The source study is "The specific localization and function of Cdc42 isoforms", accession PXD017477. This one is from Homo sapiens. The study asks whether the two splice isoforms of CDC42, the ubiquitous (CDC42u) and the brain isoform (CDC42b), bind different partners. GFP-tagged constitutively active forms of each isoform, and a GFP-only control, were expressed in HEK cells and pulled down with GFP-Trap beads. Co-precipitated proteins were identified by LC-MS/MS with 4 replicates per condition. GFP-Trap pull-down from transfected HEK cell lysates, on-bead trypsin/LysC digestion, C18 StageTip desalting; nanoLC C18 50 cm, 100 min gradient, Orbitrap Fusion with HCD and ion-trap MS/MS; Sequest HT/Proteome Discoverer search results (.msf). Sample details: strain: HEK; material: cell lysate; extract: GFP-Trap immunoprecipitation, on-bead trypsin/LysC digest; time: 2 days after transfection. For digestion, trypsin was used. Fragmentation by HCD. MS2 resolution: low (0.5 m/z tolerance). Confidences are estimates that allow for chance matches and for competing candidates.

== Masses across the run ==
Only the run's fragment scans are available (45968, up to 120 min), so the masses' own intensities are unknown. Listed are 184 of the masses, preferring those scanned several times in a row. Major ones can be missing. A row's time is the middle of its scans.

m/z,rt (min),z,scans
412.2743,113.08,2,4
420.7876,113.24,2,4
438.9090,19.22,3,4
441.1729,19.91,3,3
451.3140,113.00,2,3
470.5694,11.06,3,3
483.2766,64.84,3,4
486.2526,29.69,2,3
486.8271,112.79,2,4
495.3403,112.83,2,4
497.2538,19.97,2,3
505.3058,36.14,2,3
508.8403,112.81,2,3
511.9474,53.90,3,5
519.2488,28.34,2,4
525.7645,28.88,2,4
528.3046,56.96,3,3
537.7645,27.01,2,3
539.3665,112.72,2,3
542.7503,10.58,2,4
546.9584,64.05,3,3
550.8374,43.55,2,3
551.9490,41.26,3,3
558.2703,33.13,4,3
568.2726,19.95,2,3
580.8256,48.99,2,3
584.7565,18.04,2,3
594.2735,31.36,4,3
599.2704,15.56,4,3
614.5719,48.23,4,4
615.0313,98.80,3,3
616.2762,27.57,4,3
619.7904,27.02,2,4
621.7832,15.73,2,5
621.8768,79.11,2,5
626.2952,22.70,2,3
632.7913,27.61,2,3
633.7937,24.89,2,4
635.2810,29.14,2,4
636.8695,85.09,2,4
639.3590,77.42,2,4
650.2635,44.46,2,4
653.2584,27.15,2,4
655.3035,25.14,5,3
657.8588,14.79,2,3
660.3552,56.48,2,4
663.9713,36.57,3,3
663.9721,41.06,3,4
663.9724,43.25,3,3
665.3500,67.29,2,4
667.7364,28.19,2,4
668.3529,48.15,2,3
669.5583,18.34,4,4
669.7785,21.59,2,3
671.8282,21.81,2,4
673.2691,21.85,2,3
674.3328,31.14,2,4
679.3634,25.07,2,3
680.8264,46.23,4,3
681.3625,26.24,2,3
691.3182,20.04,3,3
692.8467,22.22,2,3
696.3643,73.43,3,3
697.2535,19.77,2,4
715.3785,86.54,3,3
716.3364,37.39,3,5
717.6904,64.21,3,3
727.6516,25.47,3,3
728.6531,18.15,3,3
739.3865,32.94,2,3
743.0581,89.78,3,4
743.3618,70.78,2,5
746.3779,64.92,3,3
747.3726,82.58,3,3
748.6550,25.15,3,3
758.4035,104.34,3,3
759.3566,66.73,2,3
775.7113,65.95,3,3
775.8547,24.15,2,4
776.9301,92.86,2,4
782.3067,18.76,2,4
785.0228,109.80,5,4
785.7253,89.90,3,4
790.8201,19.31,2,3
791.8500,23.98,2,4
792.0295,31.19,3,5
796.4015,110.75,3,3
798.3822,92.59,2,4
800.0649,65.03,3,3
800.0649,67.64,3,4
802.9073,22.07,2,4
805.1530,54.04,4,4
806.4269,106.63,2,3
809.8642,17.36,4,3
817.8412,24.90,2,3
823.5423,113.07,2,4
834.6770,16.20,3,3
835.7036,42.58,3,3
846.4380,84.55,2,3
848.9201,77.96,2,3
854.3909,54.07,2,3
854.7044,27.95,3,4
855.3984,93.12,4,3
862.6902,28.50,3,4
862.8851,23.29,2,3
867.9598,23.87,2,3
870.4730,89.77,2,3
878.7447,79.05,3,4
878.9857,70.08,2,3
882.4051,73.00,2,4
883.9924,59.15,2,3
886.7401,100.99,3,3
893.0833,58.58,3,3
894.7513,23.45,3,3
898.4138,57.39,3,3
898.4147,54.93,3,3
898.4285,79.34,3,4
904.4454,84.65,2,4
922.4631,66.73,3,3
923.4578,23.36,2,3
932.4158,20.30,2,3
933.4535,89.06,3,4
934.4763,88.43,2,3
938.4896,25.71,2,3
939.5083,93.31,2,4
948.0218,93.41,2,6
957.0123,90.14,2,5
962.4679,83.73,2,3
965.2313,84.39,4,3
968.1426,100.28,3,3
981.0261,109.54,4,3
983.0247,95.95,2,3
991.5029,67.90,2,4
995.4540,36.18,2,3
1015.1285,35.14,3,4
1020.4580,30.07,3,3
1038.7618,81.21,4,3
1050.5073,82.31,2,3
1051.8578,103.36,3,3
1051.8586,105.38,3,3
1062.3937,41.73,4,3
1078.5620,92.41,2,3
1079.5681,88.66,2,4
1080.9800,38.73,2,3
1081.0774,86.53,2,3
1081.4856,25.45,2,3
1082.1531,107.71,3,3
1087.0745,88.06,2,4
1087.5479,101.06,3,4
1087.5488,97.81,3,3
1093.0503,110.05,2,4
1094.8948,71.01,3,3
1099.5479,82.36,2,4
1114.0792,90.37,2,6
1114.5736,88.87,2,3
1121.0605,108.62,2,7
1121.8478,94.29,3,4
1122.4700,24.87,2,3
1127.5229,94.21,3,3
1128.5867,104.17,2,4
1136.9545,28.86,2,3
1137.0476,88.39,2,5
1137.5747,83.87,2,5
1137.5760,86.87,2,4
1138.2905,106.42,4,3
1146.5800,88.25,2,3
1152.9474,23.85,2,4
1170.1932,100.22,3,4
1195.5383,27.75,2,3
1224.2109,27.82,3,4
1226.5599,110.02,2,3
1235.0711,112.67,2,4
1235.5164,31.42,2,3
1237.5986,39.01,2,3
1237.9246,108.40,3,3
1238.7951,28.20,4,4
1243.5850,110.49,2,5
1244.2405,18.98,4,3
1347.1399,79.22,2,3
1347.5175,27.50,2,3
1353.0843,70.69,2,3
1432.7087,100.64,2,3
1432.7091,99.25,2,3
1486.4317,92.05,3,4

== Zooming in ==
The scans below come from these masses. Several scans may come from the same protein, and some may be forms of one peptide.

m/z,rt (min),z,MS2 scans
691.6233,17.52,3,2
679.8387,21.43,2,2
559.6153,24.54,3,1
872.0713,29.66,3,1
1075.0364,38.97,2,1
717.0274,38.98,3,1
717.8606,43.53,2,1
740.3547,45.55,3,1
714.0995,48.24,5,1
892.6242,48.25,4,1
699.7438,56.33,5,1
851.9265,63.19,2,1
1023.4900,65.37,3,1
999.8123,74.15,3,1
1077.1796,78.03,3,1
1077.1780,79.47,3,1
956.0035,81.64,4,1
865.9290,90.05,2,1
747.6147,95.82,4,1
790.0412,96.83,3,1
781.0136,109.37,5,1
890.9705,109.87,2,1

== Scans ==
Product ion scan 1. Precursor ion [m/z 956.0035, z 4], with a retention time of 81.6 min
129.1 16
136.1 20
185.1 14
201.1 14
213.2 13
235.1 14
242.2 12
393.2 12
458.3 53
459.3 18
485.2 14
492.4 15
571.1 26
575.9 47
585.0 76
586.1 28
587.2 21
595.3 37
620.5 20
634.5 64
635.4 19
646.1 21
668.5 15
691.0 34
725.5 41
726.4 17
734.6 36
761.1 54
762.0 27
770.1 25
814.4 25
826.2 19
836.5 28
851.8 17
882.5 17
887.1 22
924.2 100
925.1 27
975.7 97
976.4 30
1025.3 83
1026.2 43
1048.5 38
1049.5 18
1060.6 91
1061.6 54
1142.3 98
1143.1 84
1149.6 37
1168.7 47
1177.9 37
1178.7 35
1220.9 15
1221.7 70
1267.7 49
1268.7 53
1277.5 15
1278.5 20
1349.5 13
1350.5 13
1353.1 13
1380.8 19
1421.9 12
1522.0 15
Peptide: VGTETVRAPGSLVISAYAVCPDITATVTPDLKHPEGR
Chance of being right: 90%
From: Phosphoribosylformylglycinamidine synthase (PFAS, O15067)
Assignments:
a(2): 129.1
imm. Y: 136.1
y(4): 458.3
y(4) isotope: 459.3
b(12)^2: 585.0
y(5): 595.3
b(13)^2: 634.5
b(14)^2: 691.0
b(15)^2: 734.6
b(16)^2: 770.1
b(8): 814.4
y(7): 836.5
b(17)^2: 851.8
b(18)^2: 887.1
y(17)^2: 924.2
y(18)^2: 975.7
y(19)^2: 1025.3
y(9): 1048.5
y(9) isotope: 1049.5
y(20)^2: 1060.6
y(21)^2: 1142.3
y(10): 1149.6
b(12): 1168.7
y(22)^2: 1177.9
b(13): 1267.7
y(24)^2: 1277.5
b(14): 1380.8
y(14) or b(16)-NH3: 1522.0

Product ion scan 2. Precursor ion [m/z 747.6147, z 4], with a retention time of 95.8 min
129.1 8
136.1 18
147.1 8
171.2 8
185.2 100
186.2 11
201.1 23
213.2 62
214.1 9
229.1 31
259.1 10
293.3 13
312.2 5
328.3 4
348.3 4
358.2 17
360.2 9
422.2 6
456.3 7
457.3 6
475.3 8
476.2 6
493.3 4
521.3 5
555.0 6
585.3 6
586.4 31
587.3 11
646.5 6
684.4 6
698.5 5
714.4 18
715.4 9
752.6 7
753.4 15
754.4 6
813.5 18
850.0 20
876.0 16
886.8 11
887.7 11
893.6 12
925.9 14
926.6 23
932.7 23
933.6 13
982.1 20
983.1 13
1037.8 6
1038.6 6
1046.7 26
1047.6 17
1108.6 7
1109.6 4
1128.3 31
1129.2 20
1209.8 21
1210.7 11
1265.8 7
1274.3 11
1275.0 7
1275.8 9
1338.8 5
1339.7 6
Peptide: LVVEEYYEVLDHCSSILNKYDDNVK
Chance of being right: 90%
From: AH receptor-interacting protein (AIP, O00170)
Assignments:
y(1)-H2O: 129.1
imm. Y: 136.1
y(1): 147.1
a(2): 185.2
b(2): 213.2
y(2)-NH3: 229.1
b(3): 312.2
y(3): 360.2
y(4): 475.3
y(9)^2: 555.0
y(12)^2: 698.5
y(19)^3: 752.6
y(6): 753.4
y(6) isotope: 754.4
y(21)^3: 850.0
y(15)^2: 876.0
y(23)^3: 925.9
y(16)^2: 932.7
y(17)^2: 982.1
y(18)^2: 1046.7
y(9): 1108.6
y(9) isotope: 1109.6
y(19)^2: 1128.3
y(20)^2: 1209.8
y(21)^2: 1274.3
y(22)^2: 1338.8

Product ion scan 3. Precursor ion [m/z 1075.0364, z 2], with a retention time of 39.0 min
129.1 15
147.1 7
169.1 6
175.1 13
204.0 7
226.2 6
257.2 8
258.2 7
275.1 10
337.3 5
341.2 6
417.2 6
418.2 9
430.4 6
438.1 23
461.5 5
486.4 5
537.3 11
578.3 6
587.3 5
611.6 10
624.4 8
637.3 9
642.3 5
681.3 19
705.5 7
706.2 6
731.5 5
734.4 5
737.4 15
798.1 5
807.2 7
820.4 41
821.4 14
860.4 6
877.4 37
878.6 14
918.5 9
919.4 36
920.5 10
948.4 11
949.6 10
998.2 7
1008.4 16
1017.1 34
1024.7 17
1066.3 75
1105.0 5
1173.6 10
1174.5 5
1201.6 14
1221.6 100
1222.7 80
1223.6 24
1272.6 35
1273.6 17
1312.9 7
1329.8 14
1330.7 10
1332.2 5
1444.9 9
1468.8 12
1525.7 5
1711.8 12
Peptide: ESGRFQDVGPQAPVGSVYQK
Chance of being right: 99%
From: Drebrin-like protein (DBNL, Q9UJU6)
Assignments:
y(1)-H2O: 129.1
y(1): 147.1
y(2)-H2O: 257.2
y(2): 275.1
b(4): 430.4
y(3): 438.1
y(4): 537.3
y(11)-H2O^2: 578.3
y(11)^2: 587.3
y(5): 624.4
b(12)^2: 637.3
y(6): 681.3
b(6): 705.5
b(7): 820.4
b(7) isotope: 821.4
y(8): 877.4
y(8) isotope: 878.6
b(8): 919.4
b(8) isotope: 920.5
y(9) or a(9): 948.4
precursor-H2O^2: 1066.3
y(11): 1173.6
y(11) isotope: 1174.5
b(11): 1201.6
b(12): 1272.6
b(12) isotope: 1273.6
y(13): 1329.8
y(13) isotope: 1330.7
y(14): 1444.9
b(14): 1468.8
b(15): 1525.7
b(17): 1711.8

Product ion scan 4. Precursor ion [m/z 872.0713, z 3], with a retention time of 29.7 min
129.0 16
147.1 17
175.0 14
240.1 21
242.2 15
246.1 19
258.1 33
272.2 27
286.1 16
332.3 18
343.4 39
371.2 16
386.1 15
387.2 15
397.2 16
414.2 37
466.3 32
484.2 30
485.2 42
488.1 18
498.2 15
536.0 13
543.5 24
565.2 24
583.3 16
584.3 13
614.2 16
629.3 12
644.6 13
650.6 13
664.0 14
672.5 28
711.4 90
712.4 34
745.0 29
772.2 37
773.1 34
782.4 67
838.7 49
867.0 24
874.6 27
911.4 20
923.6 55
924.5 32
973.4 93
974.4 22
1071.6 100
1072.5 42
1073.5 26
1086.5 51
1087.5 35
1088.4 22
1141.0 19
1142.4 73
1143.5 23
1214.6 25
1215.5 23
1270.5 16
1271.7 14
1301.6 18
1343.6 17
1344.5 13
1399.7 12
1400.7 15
Peptide: RGEAASGSGAELQEQAGCEAPEAAAPR as its M+1 isotope
Chance of being right: 90%
From: Protein FAM8A1 (FAM8A1, Q9UBU6)
Assignments:
a(1): 129.0
y(1): 175.0
y(2): 272.2
y(3): 343.4
a(4): 386.1
b(9)^2: 387.2
y(4)-NH3 or b(4)-NH3: 397.2
y(4) or b(4): 414.2
y(5) or b(5): 485.2
y(6): 614.2
b(7): 629.3
b(14)^2: 672.5
y(7): 711.4
y(7) isotope: 712.4
b(16)^2: 772.2
y(8): 782.4
y(9): 911.4
b(11): 973.4
b(11) isotope: 974.4
y(11): 1071.6
y(11) isotope: 1072.5
b(12): 1086.5
b(12) isotope: 1087.5
y(12): 1142.4
y(12) isotope: 1143.5
b(13): 1214.6
b(13) isotope: 1215.5
y(13): 1270.5
y(13) isotope: 1271.7
b(14): 1343.6
b(14) isotope: 1344.5
y(14): 1399.7

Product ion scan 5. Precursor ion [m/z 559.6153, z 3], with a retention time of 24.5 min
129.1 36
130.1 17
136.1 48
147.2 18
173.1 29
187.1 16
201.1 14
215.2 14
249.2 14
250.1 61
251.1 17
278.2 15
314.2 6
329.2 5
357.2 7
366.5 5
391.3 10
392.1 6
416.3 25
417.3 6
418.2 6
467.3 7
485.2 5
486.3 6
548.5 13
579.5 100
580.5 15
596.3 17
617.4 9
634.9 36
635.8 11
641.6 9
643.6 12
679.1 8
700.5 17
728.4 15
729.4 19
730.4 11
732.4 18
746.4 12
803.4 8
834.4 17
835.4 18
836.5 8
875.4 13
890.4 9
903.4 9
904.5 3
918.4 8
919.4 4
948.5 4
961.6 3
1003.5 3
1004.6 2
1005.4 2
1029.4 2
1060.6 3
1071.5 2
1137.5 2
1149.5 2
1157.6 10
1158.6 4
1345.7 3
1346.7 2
Peptide: NYLEPGKECVQPATK
Chance of being right: 90%
From: Sarcoplasmic/endoplasmic reticulum calcium ATPase 2 (ATP2A2, P16615)
Assignments:
y(1)-H2O: 129.1
imm. Y: 136.1
y(1): 147.2
a(2): 250.1
b(2): 278.2
b(3): 391.3
y(4): 416.3
y(4) isotope: 417.3
y(13)^3: 467.3
y(11)^2: 579.5
b(5): 617.4
y(12)-H2O^2: 634.9
y(6) or y(12)^2: 643.6
y(13)^2: 700.5
y(7)-H2O: 728.4
y(7)-NH3: 729.4
y(7)-NH3 isotope: 730.4
y(7): 746.4
y(8): 875.4
y(9): 1003.5
y(9) isotope: 1004.6
y(10): 1060.6
y(11): 1157.6
y(11) isotope: 1158.6

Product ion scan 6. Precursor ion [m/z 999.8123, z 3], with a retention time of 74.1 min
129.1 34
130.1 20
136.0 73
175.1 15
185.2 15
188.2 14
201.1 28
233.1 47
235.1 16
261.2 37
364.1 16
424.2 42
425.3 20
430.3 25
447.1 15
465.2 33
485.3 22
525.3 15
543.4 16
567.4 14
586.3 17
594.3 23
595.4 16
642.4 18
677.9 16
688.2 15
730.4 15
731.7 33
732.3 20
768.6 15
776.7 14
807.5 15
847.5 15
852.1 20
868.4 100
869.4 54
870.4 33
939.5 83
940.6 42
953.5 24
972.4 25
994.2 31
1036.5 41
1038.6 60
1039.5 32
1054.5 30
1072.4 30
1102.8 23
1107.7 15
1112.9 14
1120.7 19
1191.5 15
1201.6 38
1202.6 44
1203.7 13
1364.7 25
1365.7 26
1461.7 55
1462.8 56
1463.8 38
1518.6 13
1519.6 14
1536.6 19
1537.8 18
Peptide: ETTSHNSLTTPCYTPYYVAPEVLGPEK
Chance of being right: 90%
From: MAP kinase-activated protein kinase 2 (MAPKAPK2, P49137)
Assignments:
y(1)-H2O: 129.1
imm. Y: 136.0
y(4): 430.3
y(5)-H2O: 525.3
y(5): 543.4
y(6): 642.4
y(13)^2: 731.7
y(8): 868.4
y(8) isotope: 869.4
y(9): 939.5
y(9) isotope: 940.6
b(9)-H2O: 953.5
y(10): 1038.6
y(10) isotope: 1039.5
b(10)-H2O: 1054.5
b(10): 1072.4
y(11): 1201.6
y(12): 1364.7
y(12) isotope: 1365.7
y(13): 1461.7
y(13) isotope: 1462.8
b(14)-H2O: 1518.6
b(14): 1536.6
b(14) isotope: 1537.8

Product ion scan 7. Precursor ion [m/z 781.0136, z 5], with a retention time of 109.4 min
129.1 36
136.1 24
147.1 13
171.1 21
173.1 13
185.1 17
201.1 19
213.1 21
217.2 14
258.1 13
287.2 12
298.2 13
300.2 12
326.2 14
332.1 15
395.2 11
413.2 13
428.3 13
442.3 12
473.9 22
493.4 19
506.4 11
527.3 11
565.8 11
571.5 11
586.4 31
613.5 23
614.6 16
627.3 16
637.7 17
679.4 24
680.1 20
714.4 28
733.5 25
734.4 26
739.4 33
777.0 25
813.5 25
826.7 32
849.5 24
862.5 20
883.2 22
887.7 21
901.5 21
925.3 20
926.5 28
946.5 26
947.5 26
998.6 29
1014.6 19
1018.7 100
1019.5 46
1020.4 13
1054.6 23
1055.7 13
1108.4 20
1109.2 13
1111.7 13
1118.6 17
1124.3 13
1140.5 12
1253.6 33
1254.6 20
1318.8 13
Peptide: VAEQVGIDRGDIPDLSQAPSSLLDALEQHLASLEGKK as its M+1 isotope
Chance of being right: 85%
Other candidates: other [15%]
From: Phosphatidylinositol-binding clathrin assembly protein (PICALM, Q13492)
Assignments:
y(1)-H2O: 129.1
y(1): 147.1
b(2): 171.1
y(2)-NH3: 258.1
b(3): 300.2
y(3): 332.1
b(4): 428.3
b(5): 527.3
b(12)^2: 627.3
b(7)-H2O or y(19)^3: 679.4
y(7)-H2O: 714.4
b(14)^2: 733.5
y(15)^2: 826.7
y(16)^2 or y(25)^3: 883.2
y(17)^2: 926.5
y(19)^2: 1018.7
y(21)^2: 1118.6
b(11): 1140.5
b(12): 1253.6
b(12) isotope: 1254.6

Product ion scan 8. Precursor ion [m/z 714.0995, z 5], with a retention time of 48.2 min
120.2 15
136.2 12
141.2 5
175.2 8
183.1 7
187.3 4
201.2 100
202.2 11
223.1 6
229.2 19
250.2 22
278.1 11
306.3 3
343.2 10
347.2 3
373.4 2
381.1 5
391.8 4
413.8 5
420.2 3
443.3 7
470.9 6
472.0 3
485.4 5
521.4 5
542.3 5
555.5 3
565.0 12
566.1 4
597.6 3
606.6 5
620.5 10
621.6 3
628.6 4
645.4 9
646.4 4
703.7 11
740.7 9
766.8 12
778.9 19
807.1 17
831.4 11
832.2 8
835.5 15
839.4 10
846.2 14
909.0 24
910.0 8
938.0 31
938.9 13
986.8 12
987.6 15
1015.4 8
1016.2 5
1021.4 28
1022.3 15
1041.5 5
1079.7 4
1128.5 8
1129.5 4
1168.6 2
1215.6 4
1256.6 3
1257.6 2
Peptide: DLNYCFSGMSDHRYGDGGSTFQSTTGHCVHMR
Chance of being right: 90%
From: Heterogeneous nuclear ribonucleoprotein H (HNRNPH1, P31943)
Assignments:
imm. F: 120.2
imm. Y: 136.2
y(1): 175.2
a(2): 201.2
b(2): 229.2
y(2): 306.3
b(3): 343.2
y(6)^2: 391.8
y(3): 443.3
y(8)^2: 470.9
y(9)^2: 521.4
y(4): 542.3
y(10)^2: 565.0
y(5): 645.4
y(5) isotope: 646.4
y(21)^3: 778.9
y(7): 839.4
y(23)^3: 846.2
y(25)^3: 909.0
y(26)^3: 938.0
y(19)^2 or y(28)^3: 1021.4
y(9): 1041.5
y(10): 1128.5
y(10) isotope: 1129.5
b(11)-H2O: 1215.6
y(11): 1256.6
y(11) isotope: 1257.6

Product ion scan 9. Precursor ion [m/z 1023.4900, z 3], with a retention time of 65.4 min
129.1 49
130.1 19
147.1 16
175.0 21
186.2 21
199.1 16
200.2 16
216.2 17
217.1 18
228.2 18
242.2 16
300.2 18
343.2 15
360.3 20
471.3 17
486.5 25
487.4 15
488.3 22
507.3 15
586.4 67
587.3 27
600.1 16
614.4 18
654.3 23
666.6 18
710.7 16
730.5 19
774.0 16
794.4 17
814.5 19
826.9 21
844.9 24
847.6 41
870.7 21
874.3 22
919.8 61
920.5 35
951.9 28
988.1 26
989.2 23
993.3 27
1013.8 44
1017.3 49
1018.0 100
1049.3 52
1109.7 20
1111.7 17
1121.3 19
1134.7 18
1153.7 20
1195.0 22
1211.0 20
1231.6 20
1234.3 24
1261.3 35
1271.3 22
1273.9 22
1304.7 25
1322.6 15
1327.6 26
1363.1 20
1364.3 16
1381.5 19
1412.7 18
Peptide: ESEDSTDFNDKILNEPLKHSDFFNVK
Chance of being right: 99%
From: Small ribosomal subunit protein uS2m (MRPS2, Q9Y399)
Assignments:
y(1)-H2O: 129.1
y(1): 147.1
b(2): 217.1
y(3): 360.3
y(4): 507.3
y(5): 654.3
y(14)^2: 844.9
y(8): 993.3
precursor-H2O^3: 1017.3
y(9): 1121.3
y(20)^2: 1211.0
y(10): 1234.3
y(21)^2: 1261.3
y(22)^2: 1304.7
b(12): 1381.5

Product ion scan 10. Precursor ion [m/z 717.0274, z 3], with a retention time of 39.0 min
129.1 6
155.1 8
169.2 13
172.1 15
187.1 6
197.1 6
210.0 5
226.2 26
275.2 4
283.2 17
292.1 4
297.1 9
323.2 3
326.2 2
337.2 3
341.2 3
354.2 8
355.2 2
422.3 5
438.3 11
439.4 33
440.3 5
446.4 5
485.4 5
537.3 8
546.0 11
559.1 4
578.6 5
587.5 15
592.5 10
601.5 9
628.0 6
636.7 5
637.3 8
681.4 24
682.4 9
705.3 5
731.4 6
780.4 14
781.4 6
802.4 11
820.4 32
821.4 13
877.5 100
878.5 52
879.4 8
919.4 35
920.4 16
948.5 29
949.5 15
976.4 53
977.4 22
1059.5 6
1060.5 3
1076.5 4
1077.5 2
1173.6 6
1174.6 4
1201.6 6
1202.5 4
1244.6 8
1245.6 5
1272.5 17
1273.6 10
Same neutral mass as scan 3, at another charge and at about the same time. Shared peaks include scan 3's b(12)^2, y(2), y(3), y(4), y(6), y(8), y(11) and y(11)^2.
Peptide: ESGRFQDVGPQAPVGSVYQK
Chance of being right: 99%
From: Drebrin-like protein (DBNL, Q9UJU6)
Assignments:
y(1)-H2O: 129.1
y(2): 275.2
y(6)^2: 341.2
y(3): 438.3
y(8)^2: 439.4
y(4): 537.3
y(11)^2: 587.5
b(11)-H2O^2: 592.5
b(11)^2: 601.5
b(12)-H2O^2: 628.0
b(12)^2: 637.3
y(6): 681.4
y(6) isotope: 682.4
b(6): 705.3
y(7): 780.4
y(7) isotope: 781.4
b(7)-H2O: 802.4
b(7): 820.4
b(7) isotope: 821.4
y(8): 877.5
y(8) isotope: 878.5
b(8): 919.4
b(8) isotope: 920.4
y(9): 948.5
y(9) isotope: 949.5
b(9): 976.4
b(9) isotope: 977.4
y(10)-NH3: 1059.5
y(10)-NH3 isotope: 1060.5
y(10): 1076.5
y(10) isotope: 1077.5
y(11): 1173.6
y(11) isotope: 1174.6
b(11): 1201.6
b(11) isotope: 1202.5
a(12): 1244.6
b(12): 1272.5
b(12) isotope: 1273.6

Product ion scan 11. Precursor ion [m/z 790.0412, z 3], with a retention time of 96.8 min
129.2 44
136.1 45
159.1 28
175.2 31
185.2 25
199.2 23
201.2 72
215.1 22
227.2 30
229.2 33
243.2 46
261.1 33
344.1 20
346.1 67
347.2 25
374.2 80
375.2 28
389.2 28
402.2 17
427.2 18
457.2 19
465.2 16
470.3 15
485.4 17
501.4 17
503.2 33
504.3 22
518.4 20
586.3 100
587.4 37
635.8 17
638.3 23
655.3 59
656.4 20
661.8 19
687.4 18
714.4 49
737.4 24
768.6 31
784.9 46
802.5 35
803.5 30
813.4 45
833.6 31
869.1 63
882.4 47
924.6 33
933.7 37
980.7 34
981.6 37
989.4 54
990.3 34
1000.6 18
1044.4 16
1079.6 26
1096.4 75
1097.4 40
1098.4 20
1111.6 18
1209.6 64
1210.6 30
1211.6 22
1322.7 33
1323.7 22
Peptide: [+42.0106]-CDIEEATNQLLDVNLHENQK
Chance of being right: 90%
From: tRNA (guanine(6)-N(2))-methyltransferase THUMP3 (THUMPD3, Q9BV44)
Assignments:
b(2): 261.1
a(3): 346.1
b(3): 374.2
b(3) isotope: 375.2
y(3): 389.2
b(4): 503.2
y(4): 518.4
y(5)-NH3: 638.3
y(5): 655.3
y(5) isotope: 656.4
y(11)^2: 661.8
y(14)^2: 833.6
y(15)^2: 869.1
y(7): 882.4
y(16)^2: 933.7
y(8): 981.6
y(9)-NH3: 1079.6
y(9): 1096.4
y(9) isotope: 1097.4
b(19)^2: 1111.6
y(10): 1209.6
y(10) isotope: 1210.6
y(11): 1322.7
y(11) isotope: 1323.7

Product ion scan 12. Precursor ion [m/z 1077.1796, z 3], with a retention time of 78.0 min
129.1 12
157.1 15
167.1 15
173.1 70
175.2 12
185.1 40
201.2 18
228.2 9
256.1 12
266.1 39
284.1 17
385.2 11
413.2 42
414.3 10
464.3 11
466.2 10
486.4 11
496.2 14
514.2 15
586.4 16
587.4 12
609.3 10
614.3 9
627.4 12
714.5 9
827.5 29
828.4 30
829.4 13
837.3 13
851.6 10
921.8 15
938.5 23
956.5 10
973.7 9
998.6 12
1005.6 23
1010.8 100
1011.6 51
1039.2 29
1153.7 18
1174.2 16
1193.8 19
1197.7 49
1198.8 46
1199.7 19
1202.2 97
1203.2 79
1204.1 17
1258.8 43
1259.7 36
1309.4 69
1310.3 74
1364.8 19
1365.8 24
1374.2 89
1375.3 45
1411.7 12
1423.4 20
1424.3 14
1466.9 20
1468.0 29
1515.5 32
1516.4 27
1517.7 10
Peptide: no confident match

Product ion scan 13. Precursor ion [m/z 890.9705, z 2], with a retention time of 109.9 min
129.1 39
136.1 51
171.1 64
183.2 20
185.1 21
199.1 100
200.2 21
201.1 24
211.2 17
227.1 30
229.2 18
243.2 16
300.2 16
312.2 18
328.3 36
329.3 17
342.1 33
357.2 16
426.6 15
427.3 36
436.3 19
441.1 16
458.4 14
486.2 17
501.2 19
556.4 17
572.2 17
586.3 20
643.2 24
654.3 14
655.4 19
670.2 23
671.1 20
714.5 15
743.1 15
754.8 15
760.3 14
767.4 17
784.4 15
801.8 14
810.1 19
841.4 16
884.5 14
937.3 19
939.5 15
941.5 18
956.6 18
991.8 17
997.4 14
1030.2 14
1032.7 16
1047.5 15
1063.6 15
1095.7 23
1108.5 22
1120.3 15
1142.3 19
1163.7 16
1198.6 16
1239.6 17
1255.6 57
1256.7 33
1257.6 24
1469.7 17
Peptide: VVLDVGCGTGILSMFAAK
Chance of being right: 90%
From: Protein arginine N-methyltransferase 3 (PRMT3, O60678)
Assignments:
y(1)-H2O: 129.1
a(2): 171.1
b(2): 199.1
y(2)-NH3: 201.1
b(3): 312.2
b(4): 427.3
y(4): 436.3
y(6): 654.3
y(7): 767.4
y(17)^2: 841.4
y(11): 1095.7
y(12): 1198.6
y(13): 1255.6
y(13) isotope: 1256.7
y(15): 1469.7

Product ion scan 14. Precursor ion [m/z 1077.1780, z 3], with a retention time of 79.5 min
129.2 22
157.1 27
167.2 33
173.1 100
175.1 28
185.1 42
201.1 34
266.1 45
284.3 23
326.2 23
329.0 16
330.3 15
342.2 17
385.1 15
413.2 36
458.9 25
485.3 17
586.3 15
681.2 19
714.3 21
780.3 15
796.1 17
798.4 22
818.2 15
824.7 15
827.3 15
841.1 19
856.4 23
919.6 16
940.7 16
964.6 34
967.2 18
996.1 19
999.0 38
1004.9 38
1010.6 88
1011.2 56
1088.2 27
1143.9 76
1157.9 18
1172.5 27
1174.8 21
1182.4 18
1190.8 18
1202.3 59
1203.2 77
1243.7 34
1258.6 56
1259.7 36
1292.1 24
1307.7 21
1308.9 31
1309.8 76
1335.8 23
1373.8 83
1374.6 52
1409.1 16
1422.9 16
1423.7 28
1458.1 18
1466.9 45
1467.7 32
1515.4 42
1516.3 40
Peptide: unassigned

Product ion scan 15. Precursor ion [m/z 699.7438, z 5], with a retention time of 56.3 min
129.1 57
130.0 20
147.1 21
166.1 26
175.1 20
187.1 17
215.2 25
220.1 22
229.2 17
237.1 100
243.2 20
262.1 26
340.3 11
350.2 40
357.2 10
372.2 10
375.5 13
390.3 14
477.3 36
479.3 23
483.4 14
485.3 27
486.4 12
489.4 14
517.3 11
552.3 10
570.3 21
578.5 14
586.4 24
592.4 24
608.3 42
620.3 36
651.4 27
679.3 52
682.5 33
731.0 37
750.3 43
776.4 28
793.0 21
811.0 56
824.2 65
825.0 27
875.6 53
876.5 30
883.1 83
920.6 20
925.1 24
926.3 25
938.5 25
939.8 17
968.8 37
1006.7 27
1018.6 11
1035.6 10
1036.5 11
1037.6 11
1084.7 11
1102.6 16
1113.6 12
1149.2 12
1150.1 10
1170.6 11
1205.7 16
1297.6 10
Peptide: VHIEIGPDGRVTGEADVEFATHEDAVAAMSKDK
Chance of being right: 98%
From: Heterogeneous nuclear ribonucleoprotein H (HNRNPH1, P31943)
Assignments:
y(1)-H2O: 129.1
y(1): 147.1
b(2): 237.1
y(2): 262.1
y(6)^2: 340.3
b(3): 350.2
y(3)-H2O: 372.2
y(3): 390.3
y(4): 477.3
b(4): 479.3
b(5): 592.4
y(5): 608.3
y(12)^2: 651.4
y(6): 679.3
b(14)^2: 731.0
y(7): 750.3
y(15)^2: 811.0
b(16)^2: 824.2
y(16)^2: 875.6
b(25)^3: 883.1
y(9): 920.6
y(17)^2: 925.1
b(27)^3: 939.8
y(28)^3: 968.8
y(10): 1035.6

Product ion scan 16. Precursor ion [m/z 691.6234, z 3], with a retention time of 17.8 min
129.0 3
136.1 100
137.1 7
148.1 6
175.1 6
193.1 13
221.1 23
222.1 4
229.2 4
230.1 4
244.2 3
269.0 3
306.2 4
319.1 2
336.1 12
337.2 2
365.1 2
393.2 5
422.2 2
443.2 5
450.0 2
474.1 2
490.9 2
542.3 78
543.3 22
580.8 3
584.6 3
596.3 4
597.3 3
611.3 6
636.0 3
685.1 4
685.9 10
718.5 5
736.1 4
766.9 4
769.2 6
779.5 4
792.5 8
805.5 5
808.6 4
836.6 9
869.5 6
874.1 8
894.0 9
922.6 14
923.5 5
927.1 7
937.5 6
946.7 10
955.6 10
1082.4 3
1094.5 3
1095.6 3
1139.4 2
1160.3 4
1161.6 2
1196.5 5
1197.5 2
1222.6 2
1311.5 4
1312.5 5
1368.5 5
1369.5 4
Peptide: YGDGGSTFQSTTGHC[+31.9898]VHMR
Chance of being right: 35%
Other candidates: other [65%]
From: Heterogeneous nuclear ribonucleoprotein H (HNRNPH1, P31943), if the peptide is right
Assignments:
imm. Y: 136.1
y(1): 175.1
a(2): 193.1
b(2): 221.1
y(2): 306.2
b(3): 336.1
b(4): 393.2
a(5): 422.2
y(3): 443.2
b(5): 450.0
y(4): 542.3
y(4) isotope: 543.3
y(10)^2: 580.8
precursor-H2O^3: 685.9
y(12)^2: 718.5
y(16)^2: 869.5
y(17)^2: 927.1
y(18)-H2O^2: 946.7
y(18)^2: 955.6

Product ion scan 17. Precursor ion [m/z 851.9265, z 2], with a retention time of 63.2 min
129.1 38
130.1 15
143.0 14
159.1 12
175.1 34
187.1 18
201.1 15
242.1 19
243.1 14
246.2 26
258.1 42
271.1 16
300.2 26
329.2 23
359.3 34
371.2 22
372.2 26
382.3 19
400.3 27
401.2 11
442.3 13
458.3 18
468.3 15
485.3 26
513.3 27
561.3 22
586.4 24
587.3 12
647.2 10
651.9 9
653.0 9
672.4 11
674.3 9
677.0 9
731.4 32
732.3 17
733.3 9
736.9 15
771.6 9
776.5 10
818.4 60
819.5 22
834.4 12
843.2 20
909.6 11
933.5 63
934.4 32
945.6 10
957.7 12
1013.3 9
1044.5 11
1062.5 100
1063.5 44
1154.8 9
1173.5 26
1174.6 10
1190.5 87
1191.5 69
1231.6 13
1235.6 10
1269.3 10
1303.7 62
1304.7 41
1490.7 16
Peptide: AAAGELQEDSGLCVLAR
Chance of being right: 90%
From: EF-hand domain-containing protein D2 (EFHD2, Q96C19)
Assignments:
b(2): 143.0
y(1): 175.1
y(2): 246.2
b(4): 271.1
y(3): 359.3
a(5): 372.2
b(5)-H2O: 382.3
b(5): 400.3
y(4): 458.3
a(6): 485.3
b(6): 513.3
y(5): 561.3
y(6): 674.3
y(7): 731.4
y(7) isotope: 732.3
y(8): 818.4
y(8) isotope: 819.5
precursor-H2O^2: 843.2
y(9): 933.5
y(9) isotope: 934.4
y(10)-H2O: 1044.5
y(10): 1062.5
y(10) isotope: 1063.5
y(11)-NH3: 1173.5
y(11)-NH3 isotope: 1174.6
y(11): 1190.5
y(11) isotope: 1191.5
y(12): 1303.7
y(12) isotope: 1304.7

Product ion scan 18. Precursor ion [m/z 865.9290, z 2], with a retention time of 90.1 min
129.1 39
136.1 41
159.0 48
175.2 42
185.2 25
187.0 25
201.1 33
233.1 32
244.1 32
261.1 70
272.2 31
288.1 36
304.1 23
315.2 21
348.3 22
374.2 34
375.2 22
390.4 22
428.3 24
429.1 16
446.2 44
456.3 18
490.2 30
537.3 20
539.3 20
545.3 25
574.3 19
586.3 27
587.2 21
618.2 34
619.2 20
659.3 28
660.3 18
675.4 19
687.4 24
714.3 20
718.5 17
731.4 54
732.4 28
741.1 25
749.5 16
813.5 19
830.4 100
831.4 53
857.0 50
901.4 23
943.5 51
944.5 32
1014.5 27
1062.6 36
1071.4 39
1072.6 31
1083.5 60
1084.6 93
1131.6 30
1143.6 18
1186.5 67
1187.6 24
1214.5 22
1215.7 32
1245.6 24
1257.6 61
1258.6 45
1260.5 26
Peptide: TEGWADQIVLQWER
Chance of being right: 99%
From: Leucine-rich repeat-containing protein 42 (LRRC42, Q9Y546)
Assignments:
imm. W: 159.0
y(1): 175.2
b(3): 288.1
y(2): 304.1
a(4): 446.2
y(3): 490.2
b(5): 545.3
y(4): 618.2
y(5): 731.4
y(5) isotope: 732.4
y(6)-NH3: 813.5
y(6): 830.4
y(6) isotope: 831.4
precursor-H2O^2: 857.0
b(8): 901.4
y(7): 943.5
y(7) isotope: 944.5
y(8): 1071.4
y(9): 1186.5
y(9) isotope: 1187.6
y(10): 1257.6
y(10) isotope: 1258.6

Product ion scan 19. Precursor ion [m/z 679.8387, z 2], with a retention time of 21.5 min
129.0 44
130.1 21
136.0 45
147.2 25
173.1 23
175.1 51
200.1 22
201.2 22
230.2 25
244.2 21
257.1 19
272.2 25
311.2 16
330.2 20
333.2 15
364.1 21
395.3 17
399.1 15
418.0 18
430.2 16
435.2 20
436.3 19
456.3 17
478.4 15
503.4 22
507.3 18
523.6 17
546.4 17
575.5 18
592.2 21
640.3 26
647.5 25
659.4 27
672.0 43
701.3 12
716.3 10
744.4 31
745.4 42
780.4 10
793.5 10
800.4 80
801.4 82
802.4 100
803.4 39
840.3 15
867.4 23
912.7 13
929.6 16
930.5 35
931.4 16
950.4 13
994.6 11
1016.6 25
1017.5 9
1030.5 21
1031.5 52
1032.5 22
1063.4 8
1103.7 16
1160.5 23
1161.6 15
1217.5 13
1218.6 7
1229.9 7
Peptide: EGGWQNEARRR
Chance of being right: 90%
From: SH3 and multiple ankyrin repeat domains protein 1 (SHANK1, Q9Y566)
Assignments:
y(1): 175.1
b(3): 244.2
b(4): 430.2
y(6): 801.4
y(7): 929.6
y(10): 1229.9

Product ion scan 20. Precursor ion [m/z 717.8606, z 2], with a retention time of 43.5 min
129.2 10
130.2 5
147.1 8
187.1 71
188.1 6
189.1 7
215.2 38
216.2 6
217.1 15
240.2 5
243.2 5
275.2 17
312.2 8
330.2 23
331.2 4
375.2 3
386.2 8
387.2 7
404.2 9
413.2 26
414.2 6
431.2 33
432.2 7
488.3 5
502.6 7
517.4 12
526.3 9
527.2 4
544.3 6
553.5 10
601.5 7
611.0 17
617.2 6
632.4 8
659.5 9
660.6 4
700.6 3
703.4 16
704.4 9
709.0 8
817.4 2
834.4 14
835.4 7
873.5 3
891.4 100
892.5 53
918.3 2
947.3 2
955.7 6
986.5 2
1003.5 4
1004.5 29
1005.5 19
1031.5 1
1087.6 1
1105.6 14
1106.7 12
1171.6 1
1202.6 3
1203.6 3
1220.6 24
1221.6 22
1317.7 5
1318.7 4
Peptide: ELSSALTTPEMQK
Chance of being right: 90%
Other candidates: ELSSALTTPMEQK [10%]
From: Homologous-pairing protein 2 homolog (PSMC3IP, Q9P2W1)
Assignments, taking the likeliest candidate:
y(1)-H2O: 129.2
y(1): 147.1
a(2): 215.2
b(2): 243.2
y(2): 275.2
b(3)-H2O: 312.2
b(3): 330.2
b(5): 488.3
y(4)-H2O: 517.4
y(10)^2: 553.5
b(6): 601.5
y(5): 632.4
precursor-H2O^2: 709.0
y(7)-NH3: 817.4
y(7): 834.4
y(7) isotope: 835.4
y(10)-H2O: 1087.6
y(10): 1105.6
y(10) isotope: 1106.7

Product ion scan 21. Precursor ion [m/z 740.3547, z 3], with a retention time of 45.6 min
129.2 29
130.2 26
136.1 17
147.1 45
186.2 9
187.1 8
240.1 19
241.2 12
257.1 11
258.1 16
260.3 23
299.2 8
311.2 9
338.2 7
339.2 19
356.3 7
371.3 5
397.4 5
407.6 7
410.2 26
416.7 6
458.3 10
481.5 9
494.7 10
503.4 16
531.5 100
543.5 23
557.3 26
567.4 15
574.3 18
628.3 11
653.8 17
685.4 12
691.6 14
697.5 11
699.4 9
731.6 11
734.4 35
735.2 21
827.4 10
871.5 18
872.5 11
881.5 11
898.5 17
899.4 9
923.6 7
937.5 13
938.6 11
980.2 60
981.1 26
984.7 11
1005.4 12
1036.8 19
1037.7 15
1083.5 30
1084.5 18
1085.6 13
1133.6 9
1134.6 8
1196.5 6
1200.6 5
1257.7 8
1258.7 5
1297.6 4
Peptide: QQVAFYGQTLGQAQAHSQEQ
Chance of being right: 90%
From: Far upstream element-binding protein 3 (FUBP3, Q96I24)
Assignments:
y(1)-H2O or b(2)^2: 129.2
imm. Y: 136.1
y(1): 147.1
b(2)-NH3: 240.1
b(2): 257.1
y(2)-H2O: 258.1
b(3)-H2O: 338.2
b(3)-NH3: 339.2
b(3): 356.3
b(4)-NH3: 410.2
b(5)-NH3: 557.3
b(5): 574.3
y(5): 628.3
y(6): 699.4
precursor-H2O^3: 734.4
y(7): 827.4
y(8)-NH3: 881.5
y(8): 898.5
y(8) isotope: 899.4
y(17)-H2O^2: 923.6
b(9)-H2O: 1005.4
y(10): 1083.5
y(10) isotope: 1084.5
y(11): 1196.5
y(12): 1297.6

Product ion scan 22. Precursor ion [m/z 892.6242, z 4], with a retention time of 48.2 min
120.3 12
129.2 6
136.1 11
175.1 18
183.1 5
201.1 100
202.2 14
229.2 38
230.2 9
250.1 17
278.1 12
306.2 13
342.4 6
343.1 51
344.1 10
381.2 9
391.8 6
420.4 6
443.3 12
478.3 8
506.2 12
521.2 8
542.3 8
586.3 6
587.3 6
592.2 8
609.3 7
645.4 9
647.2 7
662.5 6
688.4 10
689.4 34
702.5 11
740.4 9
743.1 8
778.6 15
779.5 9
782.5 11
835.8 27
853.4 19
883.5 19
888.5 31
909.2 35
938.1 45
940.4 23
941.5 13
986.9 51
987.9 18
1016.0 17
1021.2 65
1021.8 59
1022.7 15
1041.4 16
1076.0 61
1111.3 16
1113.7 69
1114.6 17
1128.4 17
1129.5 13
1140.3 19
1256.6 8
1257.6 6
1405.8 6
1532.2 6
Peptide: DLNYCFSGMSDHRYGDGGSTFQSTTGHCVHMR as its M+1 isotope
Chance of being right: 90%
From: Heterogeneous nuclear ribonucleoprotein H (HNRNPH1, P31943)
Assignments:
imm. F: 120.3
imm. Y: 136.1
y(1): 175.1
a(2): 201.1
b(2): 229.2
y(2): 306.2
b(3): 343.1
y(6)^2: 391.8
y(7)^2: 420.4
y(3): 443.3
a(4): 478.3
b(4): 506.2
y(9)^2: 521.2
y(4): 542.3
b(5)-NH3: 592.2
b(5): 609.3
y(5): 645.4
b(19)^3: 688.4
y(12)^2: 702.5
y(6): 782.5
y(16)^2: 853.4
y(26)^3: 938.1
y(8): 940.4
y(8) isotope: 941.5
y(27)^3: 986.9
y(19)^2 or y(28)^3: 1021.2
y(9): 1041.4
y(30)^3: 1113.7
y(10): 1128.4
y(10) isotope: 1129.5
y(11): 1256.6
y(11) isotope: 1257.6

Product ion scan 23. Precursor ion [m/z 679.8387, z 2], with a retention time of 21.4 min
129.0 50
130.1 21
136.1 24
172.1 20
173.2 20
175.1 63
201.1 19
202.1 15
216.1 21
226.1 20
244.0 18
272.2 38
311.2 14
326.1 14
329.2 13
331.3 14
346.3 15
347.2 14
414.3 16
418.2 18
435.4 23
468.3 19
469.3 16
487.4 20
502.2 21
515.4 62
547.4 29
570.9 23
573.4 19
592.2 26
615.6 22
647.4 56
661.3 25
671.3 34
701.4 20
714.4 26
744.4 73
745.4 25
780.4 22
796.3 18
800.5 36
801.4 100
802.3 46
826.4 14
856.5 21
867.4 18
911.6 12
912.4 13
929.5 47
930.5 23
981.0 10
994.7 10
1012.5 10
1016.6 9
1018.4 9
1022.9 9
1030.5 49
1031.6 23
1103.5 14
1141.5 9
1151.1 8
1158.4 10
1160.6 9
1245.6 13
The same precursor as scan 19 and at about the same time. Recurring here: that scan's b(3), y(1), y(6) and y(7).
Peptide: EGGWQNEARRR
Chance of being right: 99%
From: SH3 and multiple ankyrin repeat domains protein 1 (SHANK1, Q9Y566)
Assignments:
y(1): 175.1
a(3): 216.1
b(3)-H2O: 226.1
b(3): 244.0
y(2): 331.3
y(3): 487.4
y(10)^2: 615.6
precursor-H2O^2: 671.3
y(6): 801.4
y(6) isotope: 802.3
y(7)-NH3: 912.4
y(7): 929.5
y(7) isotope: 930.5

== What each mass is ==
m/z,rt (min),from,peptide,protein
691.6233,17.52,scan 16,YGDGGSTFQSTTGHC[+31.9898]VHMR (only a guess),"HNRNPH1, if the peptide is right"
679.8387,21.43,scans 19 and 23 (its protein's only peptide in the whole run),EGGWQNEARRR,SHANK1 (rests on one peptide)
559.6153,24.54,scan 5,NYLEPGKECVQPATK,ATP2A2
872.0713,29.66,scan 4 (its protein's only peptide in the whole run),RGEAASGSGAELQEQAGCEAPEAAAPR as its M+1 isotope,FAM8A1 (rests on one peptide)
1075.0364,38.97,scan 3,ESGRFQDVGPQAPVGSVYQK,DBNL
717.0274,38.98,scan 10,ESGRFQDVGPQAPVGSVYQK,DBNL
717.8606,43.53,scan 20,ELSSALTTPEMQK,PSMC3IP
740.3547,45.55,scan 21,QQVAFYGQTLGQAQAHSQEQ,FUBP3
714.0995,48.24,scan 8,DLNYCFSGMSDHRYGDGGSTFQSTTGHCVHMR,HNRNPH1
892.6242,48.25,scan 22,DLNYCFSGMSDHRYGDGGSTFQSTTGHCVHMR as its M+1 isotope,HNRNPH1
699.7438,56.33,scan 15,VHIEIGPDGRVTGEADVEFATHEDAVAAMSKDK,HNRNPH1
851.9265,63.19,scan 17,AAAGELQEDSGLCVLAR,EFHD2
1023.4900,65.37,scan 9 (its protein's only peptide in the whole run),ESEDSTDFNDKILNEPLKHSDFFNVK,MRPS2 (rests on one peptide)
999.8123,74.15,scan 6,ETTSHNSLTTPCYTPYYVAPEVLGPEK,MAPKAPK2
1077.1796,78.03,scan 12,unassigned,-
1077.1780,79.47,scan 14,unassigned,-
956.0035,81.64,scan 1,VGTETVRAPGSLVISAYAVCPDITATVTPDLKHPEGR,PFAS
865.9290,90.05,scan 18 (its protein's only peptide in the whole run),TEGWADQIVLQWER,LRRC42 (rests on one peptide)
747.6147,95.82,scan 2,LVVEEYYEVLDHCSSILNKYDDNVK,AIP
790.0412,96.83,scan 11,[+42.0106]-CDIEEATNQLLDVNLHENQK,THUMPD3
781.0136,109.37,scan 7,VAEQVGIDRGDIPDLSQAPSSLLDALEQHLASLEGKK as its M+1 isotope,PICALM
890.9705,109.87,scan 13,VVLDVGCGTGILSMFAAK,PRMT3

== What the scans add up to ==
- Scans 8, 15 and 22: 2 peptides of Heterogeneous nuclear ribonucleoprotein H (HNRNPH1, P31943). These scans cover residues 263-294 and 317-349 of its 449 residues. Scan 16 may belong here too.